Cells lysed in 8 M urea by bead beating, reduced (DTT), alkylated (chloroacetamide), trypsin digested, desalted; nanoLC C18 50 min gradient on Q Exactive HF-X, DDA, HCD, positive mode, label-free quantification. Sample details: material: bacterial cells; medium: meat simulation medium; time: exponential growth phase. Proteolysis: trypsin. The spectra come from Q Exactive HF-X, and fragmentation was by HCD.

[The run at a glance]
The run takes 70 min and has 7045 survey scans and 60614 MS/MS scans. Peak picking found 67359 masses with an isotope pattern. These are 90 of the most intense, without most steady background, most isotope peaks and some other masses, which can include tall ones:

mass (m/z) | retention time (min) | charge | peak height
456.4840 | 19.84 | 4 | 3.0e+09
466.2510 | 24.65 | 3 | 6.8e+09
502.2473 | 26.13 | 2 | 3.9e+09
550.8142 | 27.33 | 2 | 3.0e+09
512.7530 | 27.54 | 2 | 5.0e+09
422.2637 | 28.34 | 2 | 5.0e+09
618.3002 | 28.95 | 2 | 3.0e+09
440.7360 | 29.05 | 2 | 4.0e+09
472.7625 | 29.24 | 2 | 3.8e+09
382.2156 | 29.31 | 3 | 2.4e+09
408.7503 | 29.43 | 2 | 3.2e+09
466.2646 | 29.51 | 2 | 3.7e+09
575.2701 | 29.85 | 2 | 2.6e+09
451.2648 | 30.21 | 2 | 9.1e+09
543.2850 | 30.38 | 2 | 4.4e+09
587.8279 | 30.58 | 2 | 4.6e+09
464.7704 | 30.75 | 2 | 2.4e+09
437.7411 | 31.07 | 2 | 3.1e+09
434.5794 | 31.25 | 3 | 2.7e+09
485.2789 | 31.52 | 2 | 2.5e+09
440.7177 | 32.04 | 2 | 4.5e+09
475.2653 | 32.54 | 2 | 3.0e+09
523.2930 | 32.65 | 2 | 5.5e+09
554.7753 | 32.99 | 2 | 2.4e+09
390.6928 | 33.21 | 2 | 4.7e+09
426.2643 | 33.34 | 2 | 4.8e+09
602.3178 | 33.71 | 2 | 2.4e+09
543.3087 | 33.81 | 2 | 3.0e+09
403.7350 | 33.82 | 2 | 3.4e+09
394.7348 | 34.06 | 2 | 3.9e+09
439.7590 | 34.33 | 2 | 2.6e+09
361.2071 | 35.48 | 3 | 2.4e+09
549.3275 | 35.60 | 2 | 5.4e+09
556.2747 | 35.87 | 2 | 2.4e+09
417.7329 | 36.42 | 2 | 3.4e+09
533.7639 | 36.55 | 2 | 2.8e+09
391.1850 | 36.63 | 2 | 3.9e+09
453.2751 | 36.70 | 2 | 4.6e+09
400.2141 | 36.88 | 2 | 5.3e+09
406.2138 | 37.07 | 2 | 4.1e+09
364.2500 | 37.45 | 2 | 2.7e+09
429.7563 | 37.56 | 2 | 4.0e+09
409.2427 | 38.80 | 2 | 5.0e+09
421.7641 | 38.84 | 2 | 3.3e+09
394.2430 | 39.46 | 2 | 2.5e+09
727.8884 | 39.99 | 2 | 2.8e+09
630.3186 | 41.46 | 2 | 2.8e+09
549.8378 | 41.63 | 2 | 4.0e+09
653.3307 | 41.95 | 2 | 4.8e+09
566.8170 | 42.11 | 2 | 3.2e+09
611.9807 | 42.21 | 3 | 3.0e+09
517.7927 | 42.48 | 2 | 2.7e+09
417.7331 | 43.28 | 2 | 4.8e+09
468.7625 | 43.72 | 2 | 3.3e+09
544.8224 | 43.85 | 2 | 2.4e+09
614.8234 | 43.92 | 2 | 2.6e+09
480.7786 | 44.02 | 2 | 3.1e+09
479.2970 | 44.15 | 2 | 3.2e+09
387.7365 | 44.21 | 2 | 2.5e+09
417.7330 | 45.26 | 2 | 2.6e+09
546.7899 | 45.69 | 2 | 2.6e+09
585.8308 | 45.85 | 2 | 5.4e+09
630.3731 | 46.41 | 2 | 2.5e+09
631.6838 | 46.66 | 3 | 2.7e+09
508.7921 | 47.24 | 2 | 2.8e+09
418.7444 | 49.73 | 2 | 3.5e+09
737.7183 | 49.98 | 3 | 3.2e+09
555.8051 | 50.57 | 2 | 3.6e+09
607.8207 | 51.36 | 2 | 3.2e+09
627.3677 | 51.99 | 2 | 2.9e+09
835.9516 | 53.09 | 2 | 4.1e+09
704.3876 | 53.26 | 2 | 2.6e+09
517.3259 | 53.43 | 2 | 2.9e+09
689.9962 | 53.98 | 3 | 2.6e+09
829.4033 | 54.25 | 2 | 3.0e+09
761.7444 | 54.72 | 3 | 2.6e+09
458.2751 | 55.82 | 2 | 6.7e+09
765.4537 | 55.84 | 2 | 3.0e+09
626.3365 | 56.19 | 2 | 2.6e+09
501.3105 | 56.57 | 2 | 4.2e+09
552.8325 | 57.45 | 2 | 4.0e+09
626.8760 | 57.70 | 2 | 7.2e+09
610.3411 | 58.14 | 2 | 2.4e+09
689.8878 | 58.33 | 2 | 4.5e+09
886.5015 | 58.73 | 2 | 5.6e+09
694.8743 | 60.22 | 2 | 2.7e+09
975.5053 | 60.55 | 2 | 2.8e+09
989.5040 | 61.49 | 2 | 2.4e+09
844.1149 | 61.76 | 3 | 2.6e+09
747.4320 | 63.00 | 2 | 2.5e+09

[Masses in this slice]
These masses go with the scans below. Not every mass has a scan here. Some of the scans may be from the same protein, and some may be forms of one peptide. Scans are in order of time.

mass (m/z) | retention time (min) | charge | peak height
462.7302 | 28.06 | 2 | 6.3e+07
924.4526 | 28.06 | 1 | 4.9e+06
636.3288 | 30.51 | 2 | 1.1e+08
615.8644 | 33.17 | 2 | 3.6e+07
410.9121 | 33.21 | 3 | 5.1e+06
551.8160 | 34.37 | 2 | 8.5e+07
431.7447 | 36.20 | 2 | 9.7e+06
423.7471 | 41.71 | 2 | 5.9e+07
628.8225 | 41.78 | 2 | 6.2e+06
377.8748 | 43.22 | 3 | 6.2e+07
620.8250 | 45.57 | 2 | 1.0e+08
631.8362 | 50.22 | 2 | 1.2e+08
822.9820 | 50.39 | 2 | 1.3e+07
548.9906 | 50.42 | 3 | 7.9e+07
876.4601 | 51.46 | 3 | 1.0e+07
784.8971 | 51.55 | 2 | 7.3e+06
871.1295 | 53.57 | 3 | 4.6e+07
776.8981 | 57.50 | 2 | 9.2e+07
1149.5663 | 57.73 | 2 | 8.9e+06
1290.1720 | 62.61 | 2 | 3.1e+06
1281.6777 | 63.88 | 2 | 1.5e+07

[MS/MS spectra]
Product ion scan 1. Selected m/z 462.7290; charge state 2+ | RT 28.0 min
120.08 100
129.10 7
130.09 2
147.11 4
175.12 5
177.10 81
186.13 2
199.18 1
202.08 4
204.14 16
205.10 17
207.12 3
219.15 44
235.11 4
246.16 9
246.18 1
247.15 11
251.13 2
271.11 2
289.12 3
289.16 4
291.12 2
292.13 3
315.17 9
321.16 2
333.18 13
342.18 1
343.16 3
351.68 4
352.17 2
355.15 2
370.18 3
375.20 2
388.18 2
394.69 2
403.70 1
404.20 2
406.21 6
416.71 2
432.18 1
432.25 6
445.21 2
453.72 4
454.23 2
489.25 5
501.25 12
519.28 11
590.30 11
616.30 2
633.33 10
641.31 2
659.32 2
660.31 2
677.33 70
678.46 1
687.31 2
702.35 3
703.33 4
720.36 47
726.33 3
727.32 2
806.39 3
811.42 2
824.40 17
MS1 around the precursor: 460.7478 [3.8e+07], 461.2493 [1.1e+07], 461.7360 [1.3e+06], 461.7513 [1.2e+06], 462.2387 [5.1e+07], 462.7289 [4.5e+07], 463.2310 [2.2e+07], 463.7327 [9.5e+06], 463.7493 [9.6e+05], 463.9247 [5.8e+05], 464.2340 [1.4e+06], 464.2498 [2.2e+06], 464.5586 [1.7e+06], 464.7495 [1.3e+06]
Sequence: GFSNSVEGK - firm
Source protein: Dihydroxyacetone kinase family protein (C122C_1902, A0ABP2B2N0)
Assignments: 147.11 -> y(1), 204.14 -> y(2), 333.18 -> y(3), 432.25 -> y(4), 519.28 -> y(5), 633.33 -> y(6), 720.36 -> y(7), 205.10 -> b(2), 292.13 -> b(3), 129.10 -> y(1)-18, 130.09 -> y(1)-17, 186.13 -> y(2)-18, 315.17 -> y(3)-18, 616.30 -> y(6)-17, 702.35 -> y(7)-18, 703.33 -> y(7)-17, 351.68 -> y(7)-18^2+, 352.17 -> y(7)-17^2+, 177.10 -> a(2), 453.72 -> precursor-18^2+, 202.08 -> internal SN, 207.12 -> internal FS-28, 235.11 -> internal FS, 271.11 -> internal SNS-18, 289.12 -> internal SNS, 388.18 -> internal SNSV, 120.08 -> Imm-F

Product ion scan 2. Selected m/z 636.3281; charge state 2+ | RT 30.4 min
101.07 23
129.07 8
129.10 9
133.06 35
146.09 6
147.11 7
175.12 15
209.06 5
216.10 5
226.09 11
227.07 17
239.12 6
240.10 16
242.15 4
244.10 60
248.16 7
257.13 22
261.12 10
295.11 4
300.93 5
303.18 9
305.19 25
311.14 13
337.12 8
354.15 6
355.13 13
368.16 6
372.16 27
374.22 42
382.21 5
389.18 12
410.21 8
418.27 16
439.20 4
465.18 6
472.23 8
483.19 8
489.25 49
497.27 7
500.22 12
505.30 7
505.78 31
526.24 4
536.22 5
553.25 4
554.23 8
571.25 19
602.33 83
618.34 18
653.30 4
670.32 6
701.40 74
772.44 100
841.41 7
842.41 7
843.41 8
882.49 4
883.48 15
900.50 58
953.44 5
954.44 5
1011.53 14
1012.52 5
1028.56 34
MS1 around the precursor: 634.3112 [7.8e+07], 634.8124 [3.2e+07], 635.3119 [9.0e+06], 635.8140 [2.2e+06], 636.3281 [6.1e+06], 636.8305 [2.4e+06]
Sequence: DQQQAVIDAQR - firm
Source protein: Dihydroxyacetone kinase family protein (C122C_1902, A0ABP2B2N0)
Assignments: 175.12 -> y(1), 303.18 -> y(2), 374.22 -> y(3), 489.25 -> y(4), 602.33 -> y(5), 701.40 -> y(6), 772.44 -> y(7), 900.50 -> y(8), 1028.56 -> y(9), 244.10 -> b(2), 372.16 -> b(3), 500.22 -> b(4), 571.25 -> b(5), 670.32 -> b(6), 472.23 -> y(4)-17, 882.49 -> y(8)-18, 883.48 -> y(8)-17, 1011.53 -> y(9)-17, 505.78 -> y(9)-18^2+, 226.09 -> b(2)-18, 227.07 -> b(2)-17, 354.15 -> b(3)-18, 355.13 -> b(3)-17, 483.19 -> b(4)-17, 553.25 -> b(5)-18, 554.23 -> b(5)-17, 653.30 -> b(6)-17, 216.10 -> a(2), 257.13 -> internal QQ, 101.07 -> Imm-Q

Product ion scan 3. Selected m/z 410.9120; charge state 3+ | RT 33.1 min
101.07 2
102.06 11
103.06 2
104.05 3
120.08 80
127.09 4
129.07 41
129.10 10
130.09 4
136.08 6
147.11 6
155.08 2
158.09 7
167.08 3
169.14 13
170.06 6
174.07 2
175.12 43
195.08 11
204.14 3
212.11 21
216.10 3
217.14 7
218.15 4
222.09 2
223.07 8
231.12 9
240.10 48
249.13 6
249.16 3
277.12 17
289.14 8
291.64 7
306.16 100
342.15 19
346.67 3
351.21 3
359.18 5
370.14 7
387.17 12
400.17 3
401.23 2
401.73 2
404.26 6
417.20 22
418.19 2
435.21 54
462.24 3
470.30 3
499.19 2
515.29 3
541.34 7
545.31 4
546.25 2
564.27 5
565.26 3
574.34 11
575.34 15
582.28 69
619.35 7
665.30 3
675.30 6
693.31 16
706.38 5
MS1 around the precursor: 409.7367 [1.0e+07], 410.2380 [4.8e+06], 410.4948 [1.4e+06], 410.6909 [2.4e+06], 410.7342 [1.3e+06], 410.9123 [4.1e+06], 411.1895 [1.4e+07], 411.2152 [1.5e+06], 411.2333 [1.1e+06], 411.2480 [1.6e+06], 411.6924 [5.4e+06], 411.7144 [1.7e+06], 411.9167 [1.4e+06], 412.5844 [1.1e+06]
Sequence: KLLDAASQSVAK - good
Source protein: Dihydroxyacetone kinase family protein (C122C_1902, A0ABP2B2N0)
Assignments: 147.11 -> y(1), 218.15 -> y(2), 404.26 -> y(4), 619.35 -> y(6), 470.30 -> b(4), 541.34 -> b(5), 129.10 -> y(1)-18, 130.09 -> y(1)-17, 515.29 -> y(5)-17, 169.14 -> b(3)-18^2+, 101.07 -> Imm-Q

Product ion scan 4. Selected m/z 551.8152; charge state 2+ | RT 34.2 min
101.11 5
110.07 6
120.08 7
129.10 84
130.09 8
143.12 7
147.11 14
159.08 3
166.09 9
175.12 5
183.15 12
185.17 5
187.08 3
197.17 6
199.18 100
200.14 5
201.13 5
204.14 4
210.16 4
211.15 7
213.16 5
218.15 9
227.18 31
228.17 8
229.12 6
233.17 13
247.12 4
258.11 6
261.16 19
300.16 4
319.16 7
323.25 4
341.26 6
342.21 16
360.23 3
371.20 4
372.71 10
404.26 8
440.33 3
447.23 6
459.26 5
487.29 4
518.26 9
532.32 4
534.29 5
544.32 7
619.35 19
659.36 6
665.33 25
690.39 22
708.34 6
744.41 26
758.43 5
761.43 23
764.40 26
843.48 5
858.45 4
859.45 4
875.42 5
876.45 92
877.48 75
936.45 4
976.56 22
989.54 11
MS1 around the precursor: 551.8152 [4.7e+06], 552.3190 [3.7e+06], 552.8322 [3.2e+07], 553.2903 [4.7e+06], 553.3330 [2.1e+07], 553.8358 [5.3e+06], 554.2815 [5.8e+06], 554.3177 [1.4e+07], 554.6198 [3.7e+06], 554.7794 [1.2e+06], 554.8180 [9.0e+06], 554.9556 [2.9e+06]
Compared with scan 3, the neutral mass is about 128.10 Da lighter. Shared peaks include scan 3's y(1), y(2), y(4) and y(6). Shifted by that mass: that scan's b(4) to 342.21 (b(3) here).
Sequence: LLDAASQSVAK - firm
Source protein: Dihydroxyacetone kinase family protein (C122C_1902, A0ABP2B2N0)
Assignments: 147.11 -> y(1), 218.15 -> y(2), 404.26 -> y(4), 532.32 -> y(5), 619.35 -> y(6), 690.39 -> y(7), 761.43 -> y(8), 876.45 -> y(9), 989.54 -> y(10), 227.18 -> b(2), 342.21 -> b(3), 129.10 -> y(1)-18, 130.09 -> y(1)-17, 200.14 -> y(2)-18, 201.13 -> y(2)-17, 858.45 -> y(9)-18, 199.18 -> a(2), 159.08 -> internal AS, 187.08 -> internal DA, 229.12 -> internal LD, 258.11 -> internal DAA, 300.16 -> internal LDA, 371.20 -> internal LDAA, 101.11 -> Imm-K, 859.45 -> y(9)-18 isotope

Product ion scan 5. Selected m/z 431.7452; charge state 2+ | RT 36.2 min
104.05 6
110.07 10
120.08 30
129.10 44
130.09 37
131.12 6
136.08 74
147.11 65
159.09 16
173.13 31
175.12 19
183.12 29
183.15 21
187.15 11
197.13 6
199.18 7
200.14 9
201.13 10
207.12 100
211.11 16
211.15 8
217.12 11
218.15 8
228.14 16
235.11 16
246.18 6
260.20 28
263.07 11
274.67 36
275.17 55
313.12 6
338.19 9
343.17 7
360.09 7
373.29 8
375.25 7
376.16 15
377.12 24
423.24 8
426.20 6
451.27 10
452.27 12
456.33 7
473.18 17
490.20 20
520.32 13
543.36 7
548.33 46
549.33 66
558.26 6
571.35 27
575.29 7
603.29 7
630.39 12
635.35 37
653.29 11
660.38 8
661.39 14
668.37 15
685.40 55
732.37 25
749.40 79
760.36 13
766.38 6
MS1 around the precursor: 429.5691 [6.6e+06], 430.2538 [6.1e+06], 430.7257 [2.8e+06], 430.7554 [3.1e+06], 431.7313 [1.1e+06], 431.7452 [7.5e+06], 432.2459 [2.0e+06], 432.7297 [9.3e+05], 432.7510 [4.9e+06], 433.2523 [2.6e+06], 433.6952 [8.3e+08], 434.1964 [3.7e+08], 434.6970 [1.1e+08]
Sequence: LNDM(+15.99)IIK - firm
Source protein: Dihydroxyacetone kinase family protein (C122C_1902, A0ABP2B2N0)
Assignments: 147.11 -> y(1), 260.20 -> y(2), 373.29 -> y(3), 520.32 -> y(4), 635.35 -> y(5), 749.40 -> y(6), 228.14 -> b(2), 343.17 -> b(3), 490.20 -> b(4), 603.29 -> b(5), 129.10 -> y(1)-18, 130.09 -> y(1)-17, 456.33 -> y(4)-64, 571.35 -> y(5)-64, 685.40 -> y(6)-64, 732.37 -> y(6)-17, 211.11 -> b(2)-17, 426.20 -> b(4)-64, 473.18 -> b(4)-17, 200.14 -> a(2), 575.29 -> a(5), 423.24 -> precursor-17^2+, 376.16 -> internal DM(+15.99)I, 377.12 -> internal NDM(+15.99), 104.05 -> Imm-M

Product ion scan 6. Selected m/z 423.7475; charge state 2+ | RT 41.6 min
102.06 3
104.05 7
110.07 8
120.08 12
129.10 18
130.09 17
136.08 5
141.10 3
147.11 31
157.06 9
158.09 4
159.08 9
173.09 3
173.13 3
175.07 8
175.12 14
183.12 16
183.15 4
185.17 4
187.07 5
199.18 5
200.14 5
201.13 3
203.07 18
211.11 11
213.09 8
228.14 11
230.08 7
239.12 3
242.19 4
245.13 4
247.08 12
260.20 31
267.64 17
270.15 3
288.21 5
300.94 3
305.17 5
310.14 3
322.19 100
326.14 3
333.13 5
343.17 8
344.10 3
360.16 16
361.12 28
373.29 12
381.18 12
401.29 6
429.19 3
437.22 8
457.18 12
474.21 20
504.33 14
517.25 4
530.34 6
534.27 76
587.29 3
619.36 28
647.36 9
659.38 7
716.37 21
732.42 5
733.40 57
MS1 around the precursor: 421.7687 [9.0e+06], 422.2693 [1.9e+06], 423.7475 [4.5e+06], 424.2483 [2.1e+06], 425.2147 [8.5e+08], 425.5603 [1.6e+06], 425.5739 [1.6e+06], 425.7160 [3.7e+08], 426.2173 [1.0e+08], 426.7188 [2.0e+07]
Against scan 5, this peptide measures about 16.00 Da lighter. Shared peaks include that scan's b(2), b(3), y(1), y(2) and y(3). Shifted by that mass: scan 5's b(4) to 474.21, b(5) to 587.29, y(4) to 504.33, y(5) to 619.36, y(6) to 733.40.
Sequence: LNDMIIK - firm
Source protein: Dihydroxyacetone kinase family protein (C122C_1902, A0ABP2B2N0)
Assignments: 147.11 -> y(1), 260.20 -> y(2), 373.29 -> y(3), 504.33 -> y(4), 619.36 -> y(5), 733.40 -> y(6), 228.14 -> b(2), 343.17 -> b(3), 474.21 -> b(4), 587.29 -> b(5), 129.10 -> y(1)-18, 130.09 -> y(1)-17, 242.19 -> y(2)-18, 716.37 -> y(6)-17, 211.11 -> b(2)-17, 326.14 -> b(3)-17, 457.18 -> b(4)-17, 200.14 -> a(2), 360.16 -> internal DMI, 361.12 -> internal NDM, 104.05 -> Imm-M

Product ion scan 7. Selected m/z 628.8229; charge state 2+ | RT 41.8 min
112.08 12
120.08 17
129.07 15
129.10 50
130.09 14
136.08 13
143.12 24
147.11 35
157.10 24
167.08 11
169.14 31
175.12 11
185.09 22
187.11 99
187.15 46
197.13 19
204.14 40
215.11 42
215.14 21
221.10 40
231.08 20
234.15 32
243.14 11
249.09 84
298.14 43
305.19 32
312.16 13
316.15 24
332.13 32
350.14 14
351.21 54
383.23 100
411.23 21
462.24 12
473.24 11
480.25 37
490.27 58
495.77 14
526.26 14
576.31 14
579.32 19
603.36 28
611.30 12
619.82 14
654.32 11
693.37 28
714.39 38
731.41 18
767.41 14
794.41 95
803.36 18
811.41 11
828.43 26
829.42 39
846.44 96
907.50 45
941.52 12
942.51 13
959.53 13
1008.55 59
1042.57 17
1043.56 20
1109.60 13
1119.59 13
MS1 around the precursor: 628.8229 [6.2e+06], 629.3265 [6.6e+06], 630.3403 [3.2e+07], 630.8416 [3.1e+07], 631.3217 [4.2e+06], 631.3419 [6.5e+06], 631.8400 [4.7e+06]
Sequence: M(+15.99)TTITNVEFGK - firm
Source protein: Dihydroxyacetone kinase family protein (C122C_1902, A0ABP2B2N0)
Assignments: 147.11 -> y(1), 204.14 -> y(2), 351.21 -> y(3), 480.25 -> y(4), 579.32 -> y(5), 693.37 -> y(6), 794.41 -> y(7), 907.50 -> y(8), 1008.55 -> y(9), 1109.60 -> y(10), 249.09 -> b(2), 350.14 -> b(3), 129.10 -> y(1)-18, 130.09 -> y(1)-17, 187.11 -> y(2)-17, 462.24 -> y(4)-18, 495.77 -> y(9)-18^2+, 185.09 -> b(2)-64, 231.08 -> b(2)-18, 332.13 -> b(3)-18, 221.10 -> a(2), 619.82 -> precursor-18^2+, 187.15 -> internal TI-28, 197.13 -> internal TI-18, 215.14 -> internal TI, 120.08 -> Imm-F

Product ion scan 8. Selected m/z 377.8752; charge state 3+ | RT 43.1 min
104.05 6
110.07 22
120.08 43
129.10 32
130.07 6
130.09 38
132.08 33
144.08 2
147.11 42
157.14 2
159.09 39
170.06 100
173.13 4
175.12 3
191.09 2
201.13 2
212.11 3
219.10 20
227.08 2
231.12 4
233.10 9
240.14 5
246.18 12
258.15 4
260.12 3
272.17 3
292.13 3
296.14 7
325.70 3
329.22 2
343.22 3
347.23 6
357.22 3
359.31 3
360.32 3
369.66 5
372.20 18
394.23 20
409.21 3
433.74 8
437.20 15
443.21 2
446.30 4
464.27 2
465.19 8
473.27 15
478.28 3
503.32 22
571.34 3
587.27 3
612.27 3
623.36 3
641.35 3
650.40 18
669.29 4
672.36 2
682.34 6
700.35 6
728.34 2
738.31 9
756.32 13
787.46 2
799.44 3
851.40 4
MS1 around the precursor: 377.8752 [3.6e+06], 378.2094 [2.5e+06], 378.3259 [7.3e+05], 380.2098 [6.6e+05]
Sequence: WGTHFGSLVK - firm
Source protein: Dihydroxyacetone kinase family protein (C122C_1902, A0ABP2B2N0)
Assignments: 147.11 -> y(1), 246.18 -> y(2), 446.30 -> y(4), 503.32 -> y(5), 650.40 -> y(6), 325.70 -> y(6)^2+, 787.46 -> y(7), 394.23 -> y(7)^2+, 473.27 -> y(9)^2+, 129.10 -> y(1)-18, 130.09 -> y(1)-17, 372.20 -> precursor-17^3+, 173.13 -> internal SL-28, 201.13 -> internal SL, 240.14 -> internal GSL-18, 258.15 -> internal GSL, 292.13 -> internal FGS, 296.14 -> internal GTH, 357.22 -> internal GSLV, 110.07 -> Imm-H, 120.08 -> Imm-F, 159.09 -> Imm-W

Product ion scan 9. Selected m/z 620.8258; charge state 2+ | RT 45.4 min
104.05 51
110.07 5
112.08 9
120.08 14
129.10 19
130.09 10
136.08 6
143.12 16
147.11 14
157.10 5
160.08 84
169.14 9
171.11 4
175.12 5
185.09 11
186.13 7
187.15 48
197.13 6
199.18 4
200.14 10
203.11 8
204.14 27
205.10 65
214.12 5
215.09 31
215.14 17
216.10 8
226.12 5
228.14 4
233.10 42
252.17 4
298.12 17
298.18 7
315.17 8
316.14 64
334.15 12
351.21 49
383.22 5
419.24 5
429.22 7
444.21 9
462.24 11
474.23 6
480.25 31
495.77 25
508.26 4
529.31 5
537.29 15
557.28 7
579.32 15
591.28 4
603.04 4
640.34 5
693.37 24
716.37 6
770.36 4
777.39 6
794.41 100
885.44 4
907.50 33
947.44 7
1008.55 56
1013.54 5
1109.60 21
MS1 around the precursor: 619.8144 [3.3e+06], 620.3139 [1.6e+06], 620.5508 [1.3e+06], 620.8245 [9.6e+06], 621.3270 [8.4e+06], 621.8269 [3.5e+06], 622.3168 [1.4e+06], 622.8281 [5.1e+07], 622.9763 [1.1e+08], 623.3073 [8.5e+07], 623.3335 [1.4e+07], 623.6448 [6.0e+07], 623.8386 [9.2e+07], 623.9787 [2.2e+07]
Compared with scan 7, the neutral mass is about 15.99 Da lighter. Shared peaks include scan 7's y(3), y(4), y(5), y(6), y(7), y(8), y(9) and y(10). Shifted by that mass: that scan's b(2) to 233.10, b(3) to 334.15.
Sequence: MTTITNVEFGK - firm
Source protein: Dihydroxyacetone kinase family protein (C122C_1902, A0ABP2B2N0)
Assignments: 147.11 -> y(1), 204.14 -> y(2), 351.21 -> y(3), 480.25 -> y(4), 579.32 -> y(5), 693.37 -> y(6), 794.41 -> y(7), 907.50 -> y(8), 1008.55 -> y(9), 1109.60 -> y(10), 233.10 -> b(2), 334.15 -> b(3), 129.10 -> y(1)-18, 130.09 -> y(1)-17, 186.13 -> y(2)-18, 462.24 -> y(4)-18, 777.39 -> y(7)-17, 495.77 -> y(9)-18^2+, 215.09 -> b(2)-18, 316.14 -> b(3)-18, 429.22 -> b(4)-18, 205.10 -> a(2), 185.09 -> internal TT-18, 187.15 -> internal TI-28, 197.13 -> internal TI-18, 203.11 -> internal TT, 214.12 -> internal NV, 215.14 -> internal TI, 216.10 -> internal TN, 315.17 -> internal TNV, 444.21 -> internal TNVE, 104.05 -> Imm-M, 120.08 -> Imm-F

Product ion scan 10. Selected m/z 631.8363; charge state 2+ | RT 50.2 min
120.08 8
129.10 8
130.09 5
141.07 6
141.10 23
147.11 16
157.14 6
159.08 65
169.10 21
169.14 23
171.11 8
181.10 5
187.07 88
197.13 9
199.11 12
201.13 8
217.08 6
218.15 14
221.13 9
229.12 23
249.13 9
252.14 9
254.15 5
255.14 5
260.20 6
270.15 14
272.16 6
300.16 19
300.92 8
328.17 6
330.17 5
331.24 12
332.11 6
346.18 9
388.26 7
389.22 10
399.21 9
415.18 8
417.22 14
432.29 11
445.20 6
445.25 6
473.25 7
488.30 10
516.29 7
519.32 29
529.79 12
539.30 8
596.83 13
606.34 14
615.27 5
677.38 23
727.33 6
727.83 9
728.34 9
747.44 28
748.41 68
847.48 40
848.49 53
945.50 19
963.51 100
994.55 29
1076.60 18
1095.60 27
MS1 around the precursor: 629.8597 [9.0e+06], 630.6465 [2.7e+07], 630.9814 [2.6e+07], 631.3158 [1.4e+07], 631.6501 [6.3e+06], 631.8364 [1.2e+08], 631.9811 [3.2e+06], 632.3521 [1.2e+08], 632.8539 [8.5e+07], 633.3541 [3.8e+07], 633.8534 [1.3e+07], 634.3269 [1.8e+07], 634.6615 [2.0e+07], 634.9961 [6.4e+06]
Sequence: DALDTDISTLAK - firm
Source protein: Dihydroxyacetone kinase family protein (C122C_1902, A0ABP2B2N0)
Assignments: 147.11 -> y(1), 218.15 -> y(2), 331.24 -> y(3), 432.29 -> y(4), 519.32 -> y(5), 747.44 -> y(7), 848.49 -> y(8), 963.51 -> y(9), 1076.60 -> y(10), 187.07 -> b(2), 300.16 -> b(3), 415.18 -> b(4), 129.10 -> y(1)-18, 130.09 -> y(1)-17, 201.13 -> y(2)-17, 945.50 -> y(9)-18, 473.25 -> y(9)-18^2+, 529.79 -> y(10)-18^2+, 159.08 -> a(2), 272.16 -> a(3), 217.08 -> internal DT, 229.12 -> internal LD, 332.11 -> internal DTD, 445.20 -> internal LDTD
Probably co-isolated: APTFVAASMGAIK (2+, m/z 632.35): 169.10 -> b(2), 260.20 -> y(2), 270.15 -> b(3), 388.26 -> y(4), 417.22 -> b(4), 516.29 -> b(5), 606.34 -> y(6), 677.38 -> y(7), 748.41 -> y(8), 847.48 -> y(9), 994.55 -> y(10), 1095.60 -> y(11)

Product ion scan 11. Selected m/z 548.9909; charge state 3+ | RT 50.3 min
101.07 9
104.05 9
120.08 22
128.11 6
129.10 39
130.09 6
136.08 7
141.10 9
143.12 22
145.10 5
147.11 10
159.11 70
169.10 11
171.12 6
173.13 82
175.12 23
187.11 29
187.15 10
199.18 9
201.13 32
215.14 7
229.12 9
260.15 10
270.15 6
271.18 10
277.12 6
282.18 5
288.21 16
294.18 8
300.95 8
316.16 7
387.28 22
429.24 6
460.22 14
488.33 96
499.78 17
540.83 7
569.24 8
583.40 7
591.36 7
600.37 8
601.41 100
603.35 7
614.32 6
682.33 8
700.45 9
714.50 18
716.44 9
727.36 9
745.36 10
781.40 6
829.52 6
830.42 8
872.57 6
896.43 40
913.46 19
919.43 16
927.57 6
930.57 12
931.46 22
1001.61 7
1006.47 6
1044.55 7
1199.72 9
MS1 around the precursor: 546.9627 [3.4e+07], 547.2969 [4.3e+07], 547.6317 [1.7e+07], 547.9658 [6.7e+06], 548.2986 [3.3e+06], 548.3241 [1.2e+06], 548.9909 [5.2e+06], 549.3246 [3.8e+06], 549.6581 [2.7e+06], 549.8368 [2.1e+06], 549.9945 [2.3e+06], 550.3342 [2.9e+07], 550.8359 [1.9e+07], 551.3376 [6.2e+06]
Sequence: SVMKPTEGTILTVIR - firm
Source protein: Dihydroxyacetone kinase family protein (C122C_1902, A0ABP2B2N0)
Assignments: 175.12 -> y(1), 288.21 -> y(2), 387.28 -> y(3), 488.33 -> y(4), 601.41 -> y(5), 714.50 -> y(6), 872.57 -> y(8), 1001.61 -> y(9), 1199.72 -> y(11), 600.37 -> y(11)^2+, 187.11 -> b(2), 830.42 -> b(8), 931.46 -> b(9), 1044.55 -> b(10), 271.18 -> y(2)-17, 583.40 -> y(5)-18, 591.36 -> y(11)-18^2+, 169.10 -> b(2)-18, 913.46 -> b(9)-18, 159.11 -> a(2), 173.13 -> internal TV-28, 187.15 -> internal TI-28, 201.13 -> internal TV, 215.14 -> internal TI, 260.15 -> internal MK, 104.05 -> Imm-M

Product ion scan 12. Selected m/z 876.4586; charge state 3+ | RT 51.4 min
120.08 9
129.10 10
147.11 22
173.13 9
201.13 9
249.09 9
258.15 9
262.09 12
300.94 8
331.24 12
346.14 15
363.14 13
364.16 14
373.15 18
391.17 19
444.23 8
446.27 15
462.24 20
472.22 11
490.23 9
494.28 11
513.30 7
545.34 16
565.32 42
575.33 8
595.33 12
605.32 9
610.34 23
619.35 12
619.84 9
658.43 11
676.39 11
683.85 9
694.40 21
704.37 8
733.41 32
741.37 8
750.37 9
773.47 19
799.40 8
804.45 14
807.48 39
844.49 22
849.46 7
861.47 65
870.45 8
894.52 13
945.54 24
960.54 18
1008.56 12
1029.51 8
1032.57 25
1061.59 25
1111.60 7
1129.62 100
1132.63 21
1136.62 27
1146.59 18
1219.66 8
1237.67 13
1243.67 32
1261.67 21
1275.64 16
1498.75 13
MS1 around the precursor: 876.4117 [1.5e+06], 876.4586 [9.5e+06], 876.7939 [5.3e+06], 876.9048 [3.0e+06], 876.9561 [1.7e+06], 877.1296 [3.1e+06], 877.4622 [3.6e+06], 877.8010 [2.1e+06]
Sequence: SLGVHTVISGGQTM(+15.99)NPSTADIVDAIK - firm
Source protein: Dihydroxyacetone kinase family protein (C122C_1902, A0ABP2B2N0)
Assignments: 147.11 -> y(1), 331.24 -> y(3), 446.27 -> y(4), 545.34 -> y(5), 658.43 -> y(6), 844.49 -> y(8), 945.54 -> y(9), 1032.57 -> y(10), 1129.62 -> y(11), 565.32 -> y(11)^2+, 1243.67 -> y(12), 201.13 -> b(2), 258.15 -> b(3), 494.28 -> b(5), 595.33 -> b(6), 694.40 -> b(7), 807.48 -> b(8), 894.52 -> b(9), 1008.56 -> b(11), 1136.62 -> b(12), 1237.67 -> b(13), 1498.75 -> b(15), 129.10 -> y(1)-18, 1261.67 -> y(25)-18^2+, 676.39 -> b(7)-18, 1219.66 -> b(13)-18, 610.34 -> b(13)-18^2+, 683.85 -> b(14)-18^2+, 741.37 -> b(15)-17^2+, 173.13 -> a(2), 249.09 -> internal TM(+15.99), 262.09 -> internal M(+15.99)N, 363.14 -> internal TM(+15.99)N
Probably co-isolated: FSEIESQQVEIWEK (2+, m/z 876.44): 364.16 -> b(3), 462.24 -> y(3), 575.33 -> y(4), 704.37 -> y(5), 1146.59 -> y(9), 1275.64 -> y(10)

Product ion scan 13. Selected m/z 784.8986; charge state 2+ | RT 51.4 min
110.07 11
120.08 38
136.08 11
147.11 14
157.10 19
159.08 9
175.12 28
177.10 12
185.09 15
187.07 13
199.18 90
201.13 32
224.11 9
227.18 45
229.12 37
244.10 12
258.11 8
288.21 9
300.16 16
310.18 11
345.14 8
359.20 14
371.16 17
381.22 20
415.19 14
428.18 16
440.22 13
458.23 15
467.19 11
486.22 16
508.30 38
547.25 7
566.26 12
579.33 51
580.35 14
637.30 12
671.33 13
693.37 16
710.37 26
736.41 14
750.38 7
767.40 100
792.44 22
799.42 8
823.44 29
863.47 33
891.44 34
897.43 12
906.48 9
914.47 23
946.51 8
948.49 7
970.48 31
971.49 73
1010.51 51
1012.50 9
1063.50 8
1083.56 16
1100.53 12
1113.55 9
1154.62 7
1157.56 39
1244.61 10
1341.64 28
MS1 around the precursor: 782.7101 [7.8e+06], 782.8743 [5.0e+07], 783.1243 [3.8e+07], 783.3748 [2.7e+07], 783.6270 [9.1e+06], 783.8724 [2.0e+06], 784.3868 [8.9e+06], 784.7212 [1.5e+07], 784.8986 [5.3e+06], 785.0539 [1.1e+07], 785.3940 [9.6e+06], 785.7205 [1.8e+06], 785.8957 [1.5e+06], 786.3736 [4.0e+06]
Sequence: DLADALM(+15.99)SGAQVAYK - firm
Source protein: Dihydroxyacetone kinase family protein (C122C_1902, A0ABP2B2N0)
Assignments: 147.11 -> y(1), 310.18 -> y(2), 381.22 -> y(3), 736.41 -> y(7), 823.44 -> y(8), 970.48 -> y(9), 1083.56 -> y(10), 229.12 -> b(2), 300.16 -> b(3), 415.19 -> b(4), 486.22 -> b(5), 906.48 -> y(9)-64, 201.13 -> a(2), 458.23 -> a(5), 136.08 -> Imm-Y

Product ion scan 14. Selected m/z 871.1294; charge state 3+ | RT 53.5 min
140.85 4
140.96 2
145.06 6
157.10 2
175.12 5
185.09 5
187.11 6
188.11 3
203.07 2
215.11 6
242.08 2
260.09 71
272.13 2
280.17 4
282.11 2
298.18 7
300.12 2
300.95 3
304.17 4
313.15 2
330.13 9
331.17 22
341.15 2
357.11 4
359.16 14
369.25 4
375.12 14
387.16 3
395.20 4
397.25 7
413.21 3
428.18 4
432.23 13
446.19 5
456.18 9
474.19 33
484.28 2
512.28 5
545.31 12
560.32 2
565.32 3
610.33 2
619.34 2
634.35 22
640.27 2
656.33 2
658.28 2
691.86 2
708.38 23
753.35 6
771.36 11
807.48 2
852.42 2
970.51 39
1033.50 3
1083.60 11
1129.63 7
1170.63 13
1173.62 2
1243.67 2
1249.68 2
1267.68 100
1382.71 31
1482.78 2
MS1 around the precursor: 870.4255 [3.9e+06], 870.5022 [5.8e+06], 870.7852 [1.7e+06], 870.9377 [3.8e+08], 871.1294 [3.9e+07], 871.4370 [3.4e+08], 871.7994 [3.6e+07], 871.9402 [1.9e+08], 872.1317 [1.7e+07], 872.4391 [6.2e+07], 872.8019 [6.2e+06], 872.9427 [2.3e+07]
Compared with scan 12, the neutral mass is about 15.99 Da lighter. The peaks in common include scan 12's b(8), y(11), y(11)^2+ and y(12).
Sequence: SLGVHTVISGGQTMNPSTADIVDAIK - tentative
Source protein: Dihydroxyacetone kinase family protein (C122C_1902, A0ABP2B2N0), if the peptide is right
Assignments: 1129.63 -> y(11), 565.32 -> y(11)^2+, 1243.67 -> y(12), 807.48 -> b(8), 619.34 -> b(13)^2+, 610.33 -> b(13)-18^2+
Probably co-isolated: SGDVDPSLVYYIQER (2+, m/z 870.93): 145.06 -> b(2), 175.12 -> y(1), 260.09 -> b(3), 304.17 -> y(2), 359.16 -> b(4), 432.23 -> y(3), 474.19 -> b(5), 545.31 -> y(4), 658.28 -> b(7), 708.38 -> y(5), 771.36 -> b(8), 970.51 -> y(7), 1033.50 -> b(10), 1083.60 -> y(8), 1170.63 -> y(9), 1267.68 -> y(10), 1382.71 -> y(11)

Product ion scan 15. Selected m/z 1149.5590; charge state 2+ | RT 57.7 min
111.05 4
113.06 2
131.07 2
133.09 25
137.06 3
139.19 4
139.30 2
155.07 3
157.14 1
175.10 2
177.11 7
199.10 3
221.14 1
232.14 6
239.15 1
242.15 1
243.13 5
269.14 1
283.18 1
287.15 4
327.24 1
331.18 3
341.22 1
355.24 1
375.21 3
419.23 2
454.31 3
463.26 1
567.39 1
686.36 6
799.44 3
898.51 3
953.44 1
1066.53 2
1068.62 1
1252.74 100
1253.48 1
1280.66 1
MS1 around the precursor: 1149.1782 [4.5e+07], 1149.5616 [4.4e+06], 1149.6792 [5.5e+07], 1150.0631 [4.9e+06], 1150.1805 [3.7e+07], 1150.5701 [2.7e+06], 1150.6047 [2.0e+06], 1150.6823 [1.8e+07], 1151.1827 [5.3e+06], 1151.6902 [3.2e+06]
Sequence: MIDDDSEIVTIIYGENTNQK - tentative
Source protein: Dihydroxyacetone kinase family protein (C122C_1902, A0ABP2B2N0), if the peptide is right
Assignments: 953.44 -> y(8), 1066.53 -> y(9), 1280.66 -> y(11)

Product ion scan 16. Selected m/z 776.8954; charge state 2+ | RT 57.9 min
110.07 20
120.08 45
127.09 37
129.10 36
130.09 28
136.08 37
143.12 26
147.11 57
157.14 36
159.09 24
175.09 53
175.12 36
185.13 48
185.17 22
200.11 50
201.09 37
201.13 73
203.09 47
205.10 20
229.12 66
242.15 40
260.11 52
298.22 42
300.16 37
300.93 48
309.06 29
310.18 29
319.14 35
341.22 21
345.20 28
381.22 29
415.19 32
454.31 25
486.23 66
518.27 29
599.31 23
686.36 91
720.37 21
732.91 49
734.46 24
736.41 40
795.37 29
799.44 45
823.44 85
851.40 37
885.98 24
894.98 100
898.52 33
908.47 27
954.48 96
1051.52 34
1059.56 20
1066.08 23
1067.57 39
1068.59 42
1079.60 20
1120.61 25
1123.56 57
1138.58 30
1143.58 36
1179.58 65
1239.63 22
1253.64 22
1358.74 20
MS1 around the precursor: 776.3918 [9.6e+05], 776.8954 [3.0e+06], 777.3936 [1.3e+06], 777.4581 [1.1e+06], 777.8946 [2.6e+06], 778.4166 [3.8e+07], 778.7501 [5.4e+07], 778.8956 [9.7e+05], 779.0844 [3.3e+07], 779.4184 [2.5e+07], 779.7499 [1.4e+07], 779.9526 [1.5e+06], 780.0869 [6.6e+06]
Against scan 13, this peptide measures about 16.01 Da lighter. The peaks in common include that scan's b(3), b(4), b(5), y(1), y(2), y(3), y(7) and y(8). Moved by the same mass: that scan's y(9) to 954.48, y(10) to 1067.57.
Sequence: DLADALMSGAQVAYK - firm
Source protein: Dihydroxyacetone kinase family protein (C122C_1902, A0ABP2B2N0)
Assignments: 147.11 -> y(1), 310.18 -> y(2), 381.22 -> y(3), 736.41 -> y(7), 823.44 -> y(8), 954.48 -> y(9), 1067.57 -> y(10), 1253.64 -> y(12), 229.12 -> b(2), 300.16 -> b(3), 415.19 -> b(4), 486.23 -> b(5), 599.31 -> b(6), 129.10 -> y(1)-18, 130.09 -> y(1)-17, 201.13 -> a(2), 136.08 -> Imm-Y

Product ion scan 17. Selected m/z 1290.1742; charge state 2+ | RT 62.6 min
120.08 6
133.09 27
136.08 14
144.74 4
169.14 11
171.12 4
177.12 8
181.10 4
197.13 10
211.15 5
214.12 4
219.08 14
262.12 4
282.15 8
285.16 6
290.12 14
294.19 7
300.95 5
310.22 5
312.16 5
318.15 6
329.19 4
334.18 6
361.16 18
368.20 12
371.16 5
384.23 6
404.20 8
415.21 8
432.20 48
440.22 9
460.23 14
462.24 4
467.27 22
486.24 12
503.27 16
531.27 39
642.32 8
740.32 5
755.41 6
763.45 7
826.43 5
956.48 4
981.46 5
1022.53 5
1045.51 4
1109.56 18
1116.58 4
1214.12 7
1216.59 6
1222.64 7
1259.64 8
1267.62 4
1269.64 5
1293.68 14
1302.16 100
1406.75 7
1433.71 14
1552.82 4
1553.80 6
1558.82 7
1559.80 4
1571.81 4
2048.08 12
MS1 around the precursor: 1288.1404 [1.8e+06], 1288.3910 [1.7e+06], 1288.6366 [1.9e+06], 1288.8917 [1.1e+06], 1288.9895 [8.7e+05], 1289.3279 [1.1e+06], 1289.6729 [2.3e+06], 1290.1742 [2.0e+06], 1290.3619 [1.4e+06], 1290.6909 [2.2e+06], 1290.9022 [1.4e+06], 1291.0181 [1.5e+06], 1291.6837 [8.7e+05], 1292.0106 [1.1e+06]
Sequence: M(+15.99)AAAAVPASDTAVIAISSGDGVAELFK with an M+1 precursor - good
Source protein: Dihydroxyacetone kinase family protein (C122C_1902, A0ABP2B2N0)
Assignments: 294.19 -> y(2), 763.45 -> y(7), 1022.53 -> y(10), 1109.56 -> y(11), 1222.64 -> y(12), 1293.68 -> y(13), 2048.08 -> y(21), 219.08 -> b(2), 290.12 -> b(3), 361.16 -> b(4), 432.20 -> b(5), 531.27 -> b(6), 368.20 -> b(5)-64, 467.27 -> b(6)-64, 262.12 -> a(3), 404.20 -> a(5), 503.27 -> a(6), 214.12 -> internal AAA, 285.16 -> internal AAAA, 371.16 -> internal PASD, 120.08 -> Imm-F

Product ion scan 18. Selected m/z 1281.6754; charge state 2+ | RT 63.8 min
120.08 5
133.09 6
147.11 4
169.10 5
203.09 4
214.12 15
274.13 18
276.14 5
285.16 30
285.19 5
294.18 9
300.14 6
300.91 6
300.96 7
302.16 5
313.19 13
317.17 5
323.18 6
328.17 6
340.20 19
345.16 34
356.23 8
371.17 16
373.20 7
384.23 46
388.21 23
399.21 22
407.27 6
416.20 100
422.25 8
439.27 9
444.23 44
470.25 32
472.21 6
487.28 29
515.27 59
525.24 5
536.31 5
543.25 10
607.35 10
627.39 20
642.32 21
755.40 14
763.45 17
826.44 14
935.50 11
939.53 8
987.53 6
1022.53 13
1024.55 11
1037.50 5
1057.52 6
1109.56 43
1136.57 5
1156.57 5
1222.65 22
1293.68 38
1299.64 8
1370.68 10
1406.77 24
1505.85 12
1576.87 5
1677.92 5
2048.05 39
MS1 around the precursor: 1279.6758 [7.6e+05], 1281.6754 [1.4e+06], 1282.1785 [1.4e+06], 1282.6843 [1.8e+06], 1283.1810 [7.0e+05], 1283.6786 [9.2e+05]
Sequence: MAAAAVPASDTAVIAISSGDGVAELFK - firm
Source protein: Dihydroxyacetone kinase family protein (C122C_1902, A0ABP2B2N0)
Assignments: 147.11 -> y(1), 294.18 -> y(2), 407.27 -> y(3), 536.31 -> y(4), 607.35 -> y(5), 763.45 -> y(7), 935.50 -> y(9), 1022.53 -> y(10), 1109.56 -> y(11), 1222.65 -> y(12), 1293.68 -> y(13), 1406.77 -> y(14), 1505.85 -> y(15), 1576.87 -> y(16), 1677.92 -> y(17), 2048.05 -> y(21), 1024.55 -> y(21)^2+, 203.09 -> b(2), 274.13 -> b(3), 345.16 -> b(4), 416.20 -> b(5), 515.27 -> b(6), 1057.52 -> b(12), 1156.57 -> b(13), 317.17 -> a(4), 388.21 -> a(5), 487.28 -> a(6), 169.10 -> internal PA, 214.12 -> internal AAA, 285.16 -> internal AAAA, 313.19 -> internal AAAV, 543.25 -> internal PASDTA, 120.08 -> Imm-F

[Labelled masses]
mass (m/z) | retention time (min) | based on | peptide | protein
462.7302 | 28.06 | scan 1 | GFSNSVEGK | Dihydroxyacetone kinase family protein (A0ABP2B2N0)
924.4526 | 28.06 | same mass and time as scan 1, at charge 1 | GFSNSVEGK | Dihydroxyacetone kinase family protein (A0ABP2B2N0)
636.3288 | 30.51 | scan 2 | DQQQAVIDAQR | Dihydroxyacetone kinase family protein (A0ABP2B2N0)
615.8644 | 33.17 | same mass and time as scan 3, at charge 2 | KLLDAASQSVAK | Dihydroxyacetone kinase family protein (A0ABP2B2N0)
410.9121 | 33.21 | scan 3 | KLLDAASQSVAK | Dihydroxyacetone kinase family protein (A0ABP2B2N0)
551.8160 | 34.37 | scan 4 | LLDAASQSVAK | Dihydroxyacetone kinase family protein (A0ABP2B2N0)
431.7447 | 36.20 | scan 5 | LNDM(+15.99)IIK | Dihydroxyacetone kinase family protein (A0ABP2B2N0)
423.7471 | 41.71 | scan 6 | LNDMIIK | Dihydroxyacetone kinase family protein (A0ABP2B2N0)
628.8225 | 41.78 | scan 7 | M(+15.99)TTITNVEFGK | Dihydroxyacetone kinase family protein (A0ABP2B2N0)
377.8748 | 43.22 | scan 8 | WGTHFGSLVK | Dihydroxyacetone kinase family protein (A0ABP2B2N0)
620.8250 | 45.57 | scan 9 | MTTITNVEFGK | Dihydroxyacetone kinase family protein (A0ABP2B2N0)
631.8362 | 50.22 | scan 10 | DALDTDISTLAK | Dihydroxyacetone kinase family protein (A0ABP2B2N0)
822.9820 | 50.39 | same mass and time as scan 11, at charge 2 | SVMKPTEGTILTVIR | Dihydroxyacetone kinase family protein (A0ABP2B2N0)
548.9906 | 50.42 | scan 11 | SVMKPTEGTILTVIR | Dihydroxyacetone kinase family protein (A0ABP2B2N0)
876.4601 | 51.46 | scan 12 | SLGVHTVISGGQTM(+15.99)NPSTADIVDAIK | Dihydroxyacetone kinase family protein (A0ABP2B2N0)
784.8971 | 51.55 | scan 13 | DLADALM(+15.99)SGAQVAYK | Dihydroxyacetone kinase family protein (A0ABP2B2N0)
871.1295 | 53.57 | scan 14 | SLGVHTVISGGQTMNPSTADIVDAIK (uncertain) | Dihydroxyacetone kinase family protein (A0ABP2B2N0), if the peptide is right
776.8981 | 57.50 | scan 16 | DLADALMSGAQVAYK | Dihydroxyacetone kinase family protein (A0ABP2B2N0)
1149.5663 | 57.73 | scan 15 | MIDDDSEIVTIIYGENTNQK (uncertain) | Dihydroxyacetone kinase family protein (A0ABP2B2N0), if the peptide is right
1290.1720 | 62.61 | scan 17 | M(+15.99)AAAAVPASDTAVIAISSGDGVAELFK with an M+1 precursor | Dihydroxyacetone kinase family protein (A0ABP2B2N0)
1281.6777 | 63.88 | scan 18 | MAAAAVPASDTAVIAISSGDGVAELFK | Dihydroxyacetone kinase family protein (A0ABP2B2N0)

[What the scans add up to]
- Scans 1, 2, 3, 4, 5, 6, 7, 8, 9, 10, 11, 12, 13, 16, 17 and 18: 12 peptides of Dihydroxyacetone kinase family protein (C122C_1902, A0ABP2B2N0). These scans cover residues 4-14, 60-71, 95-103, 110-139, 305-314, 322-332, 341-393, 476-482 and 500-511 of its 566 residues. Scans 14 and 15 may belong here too.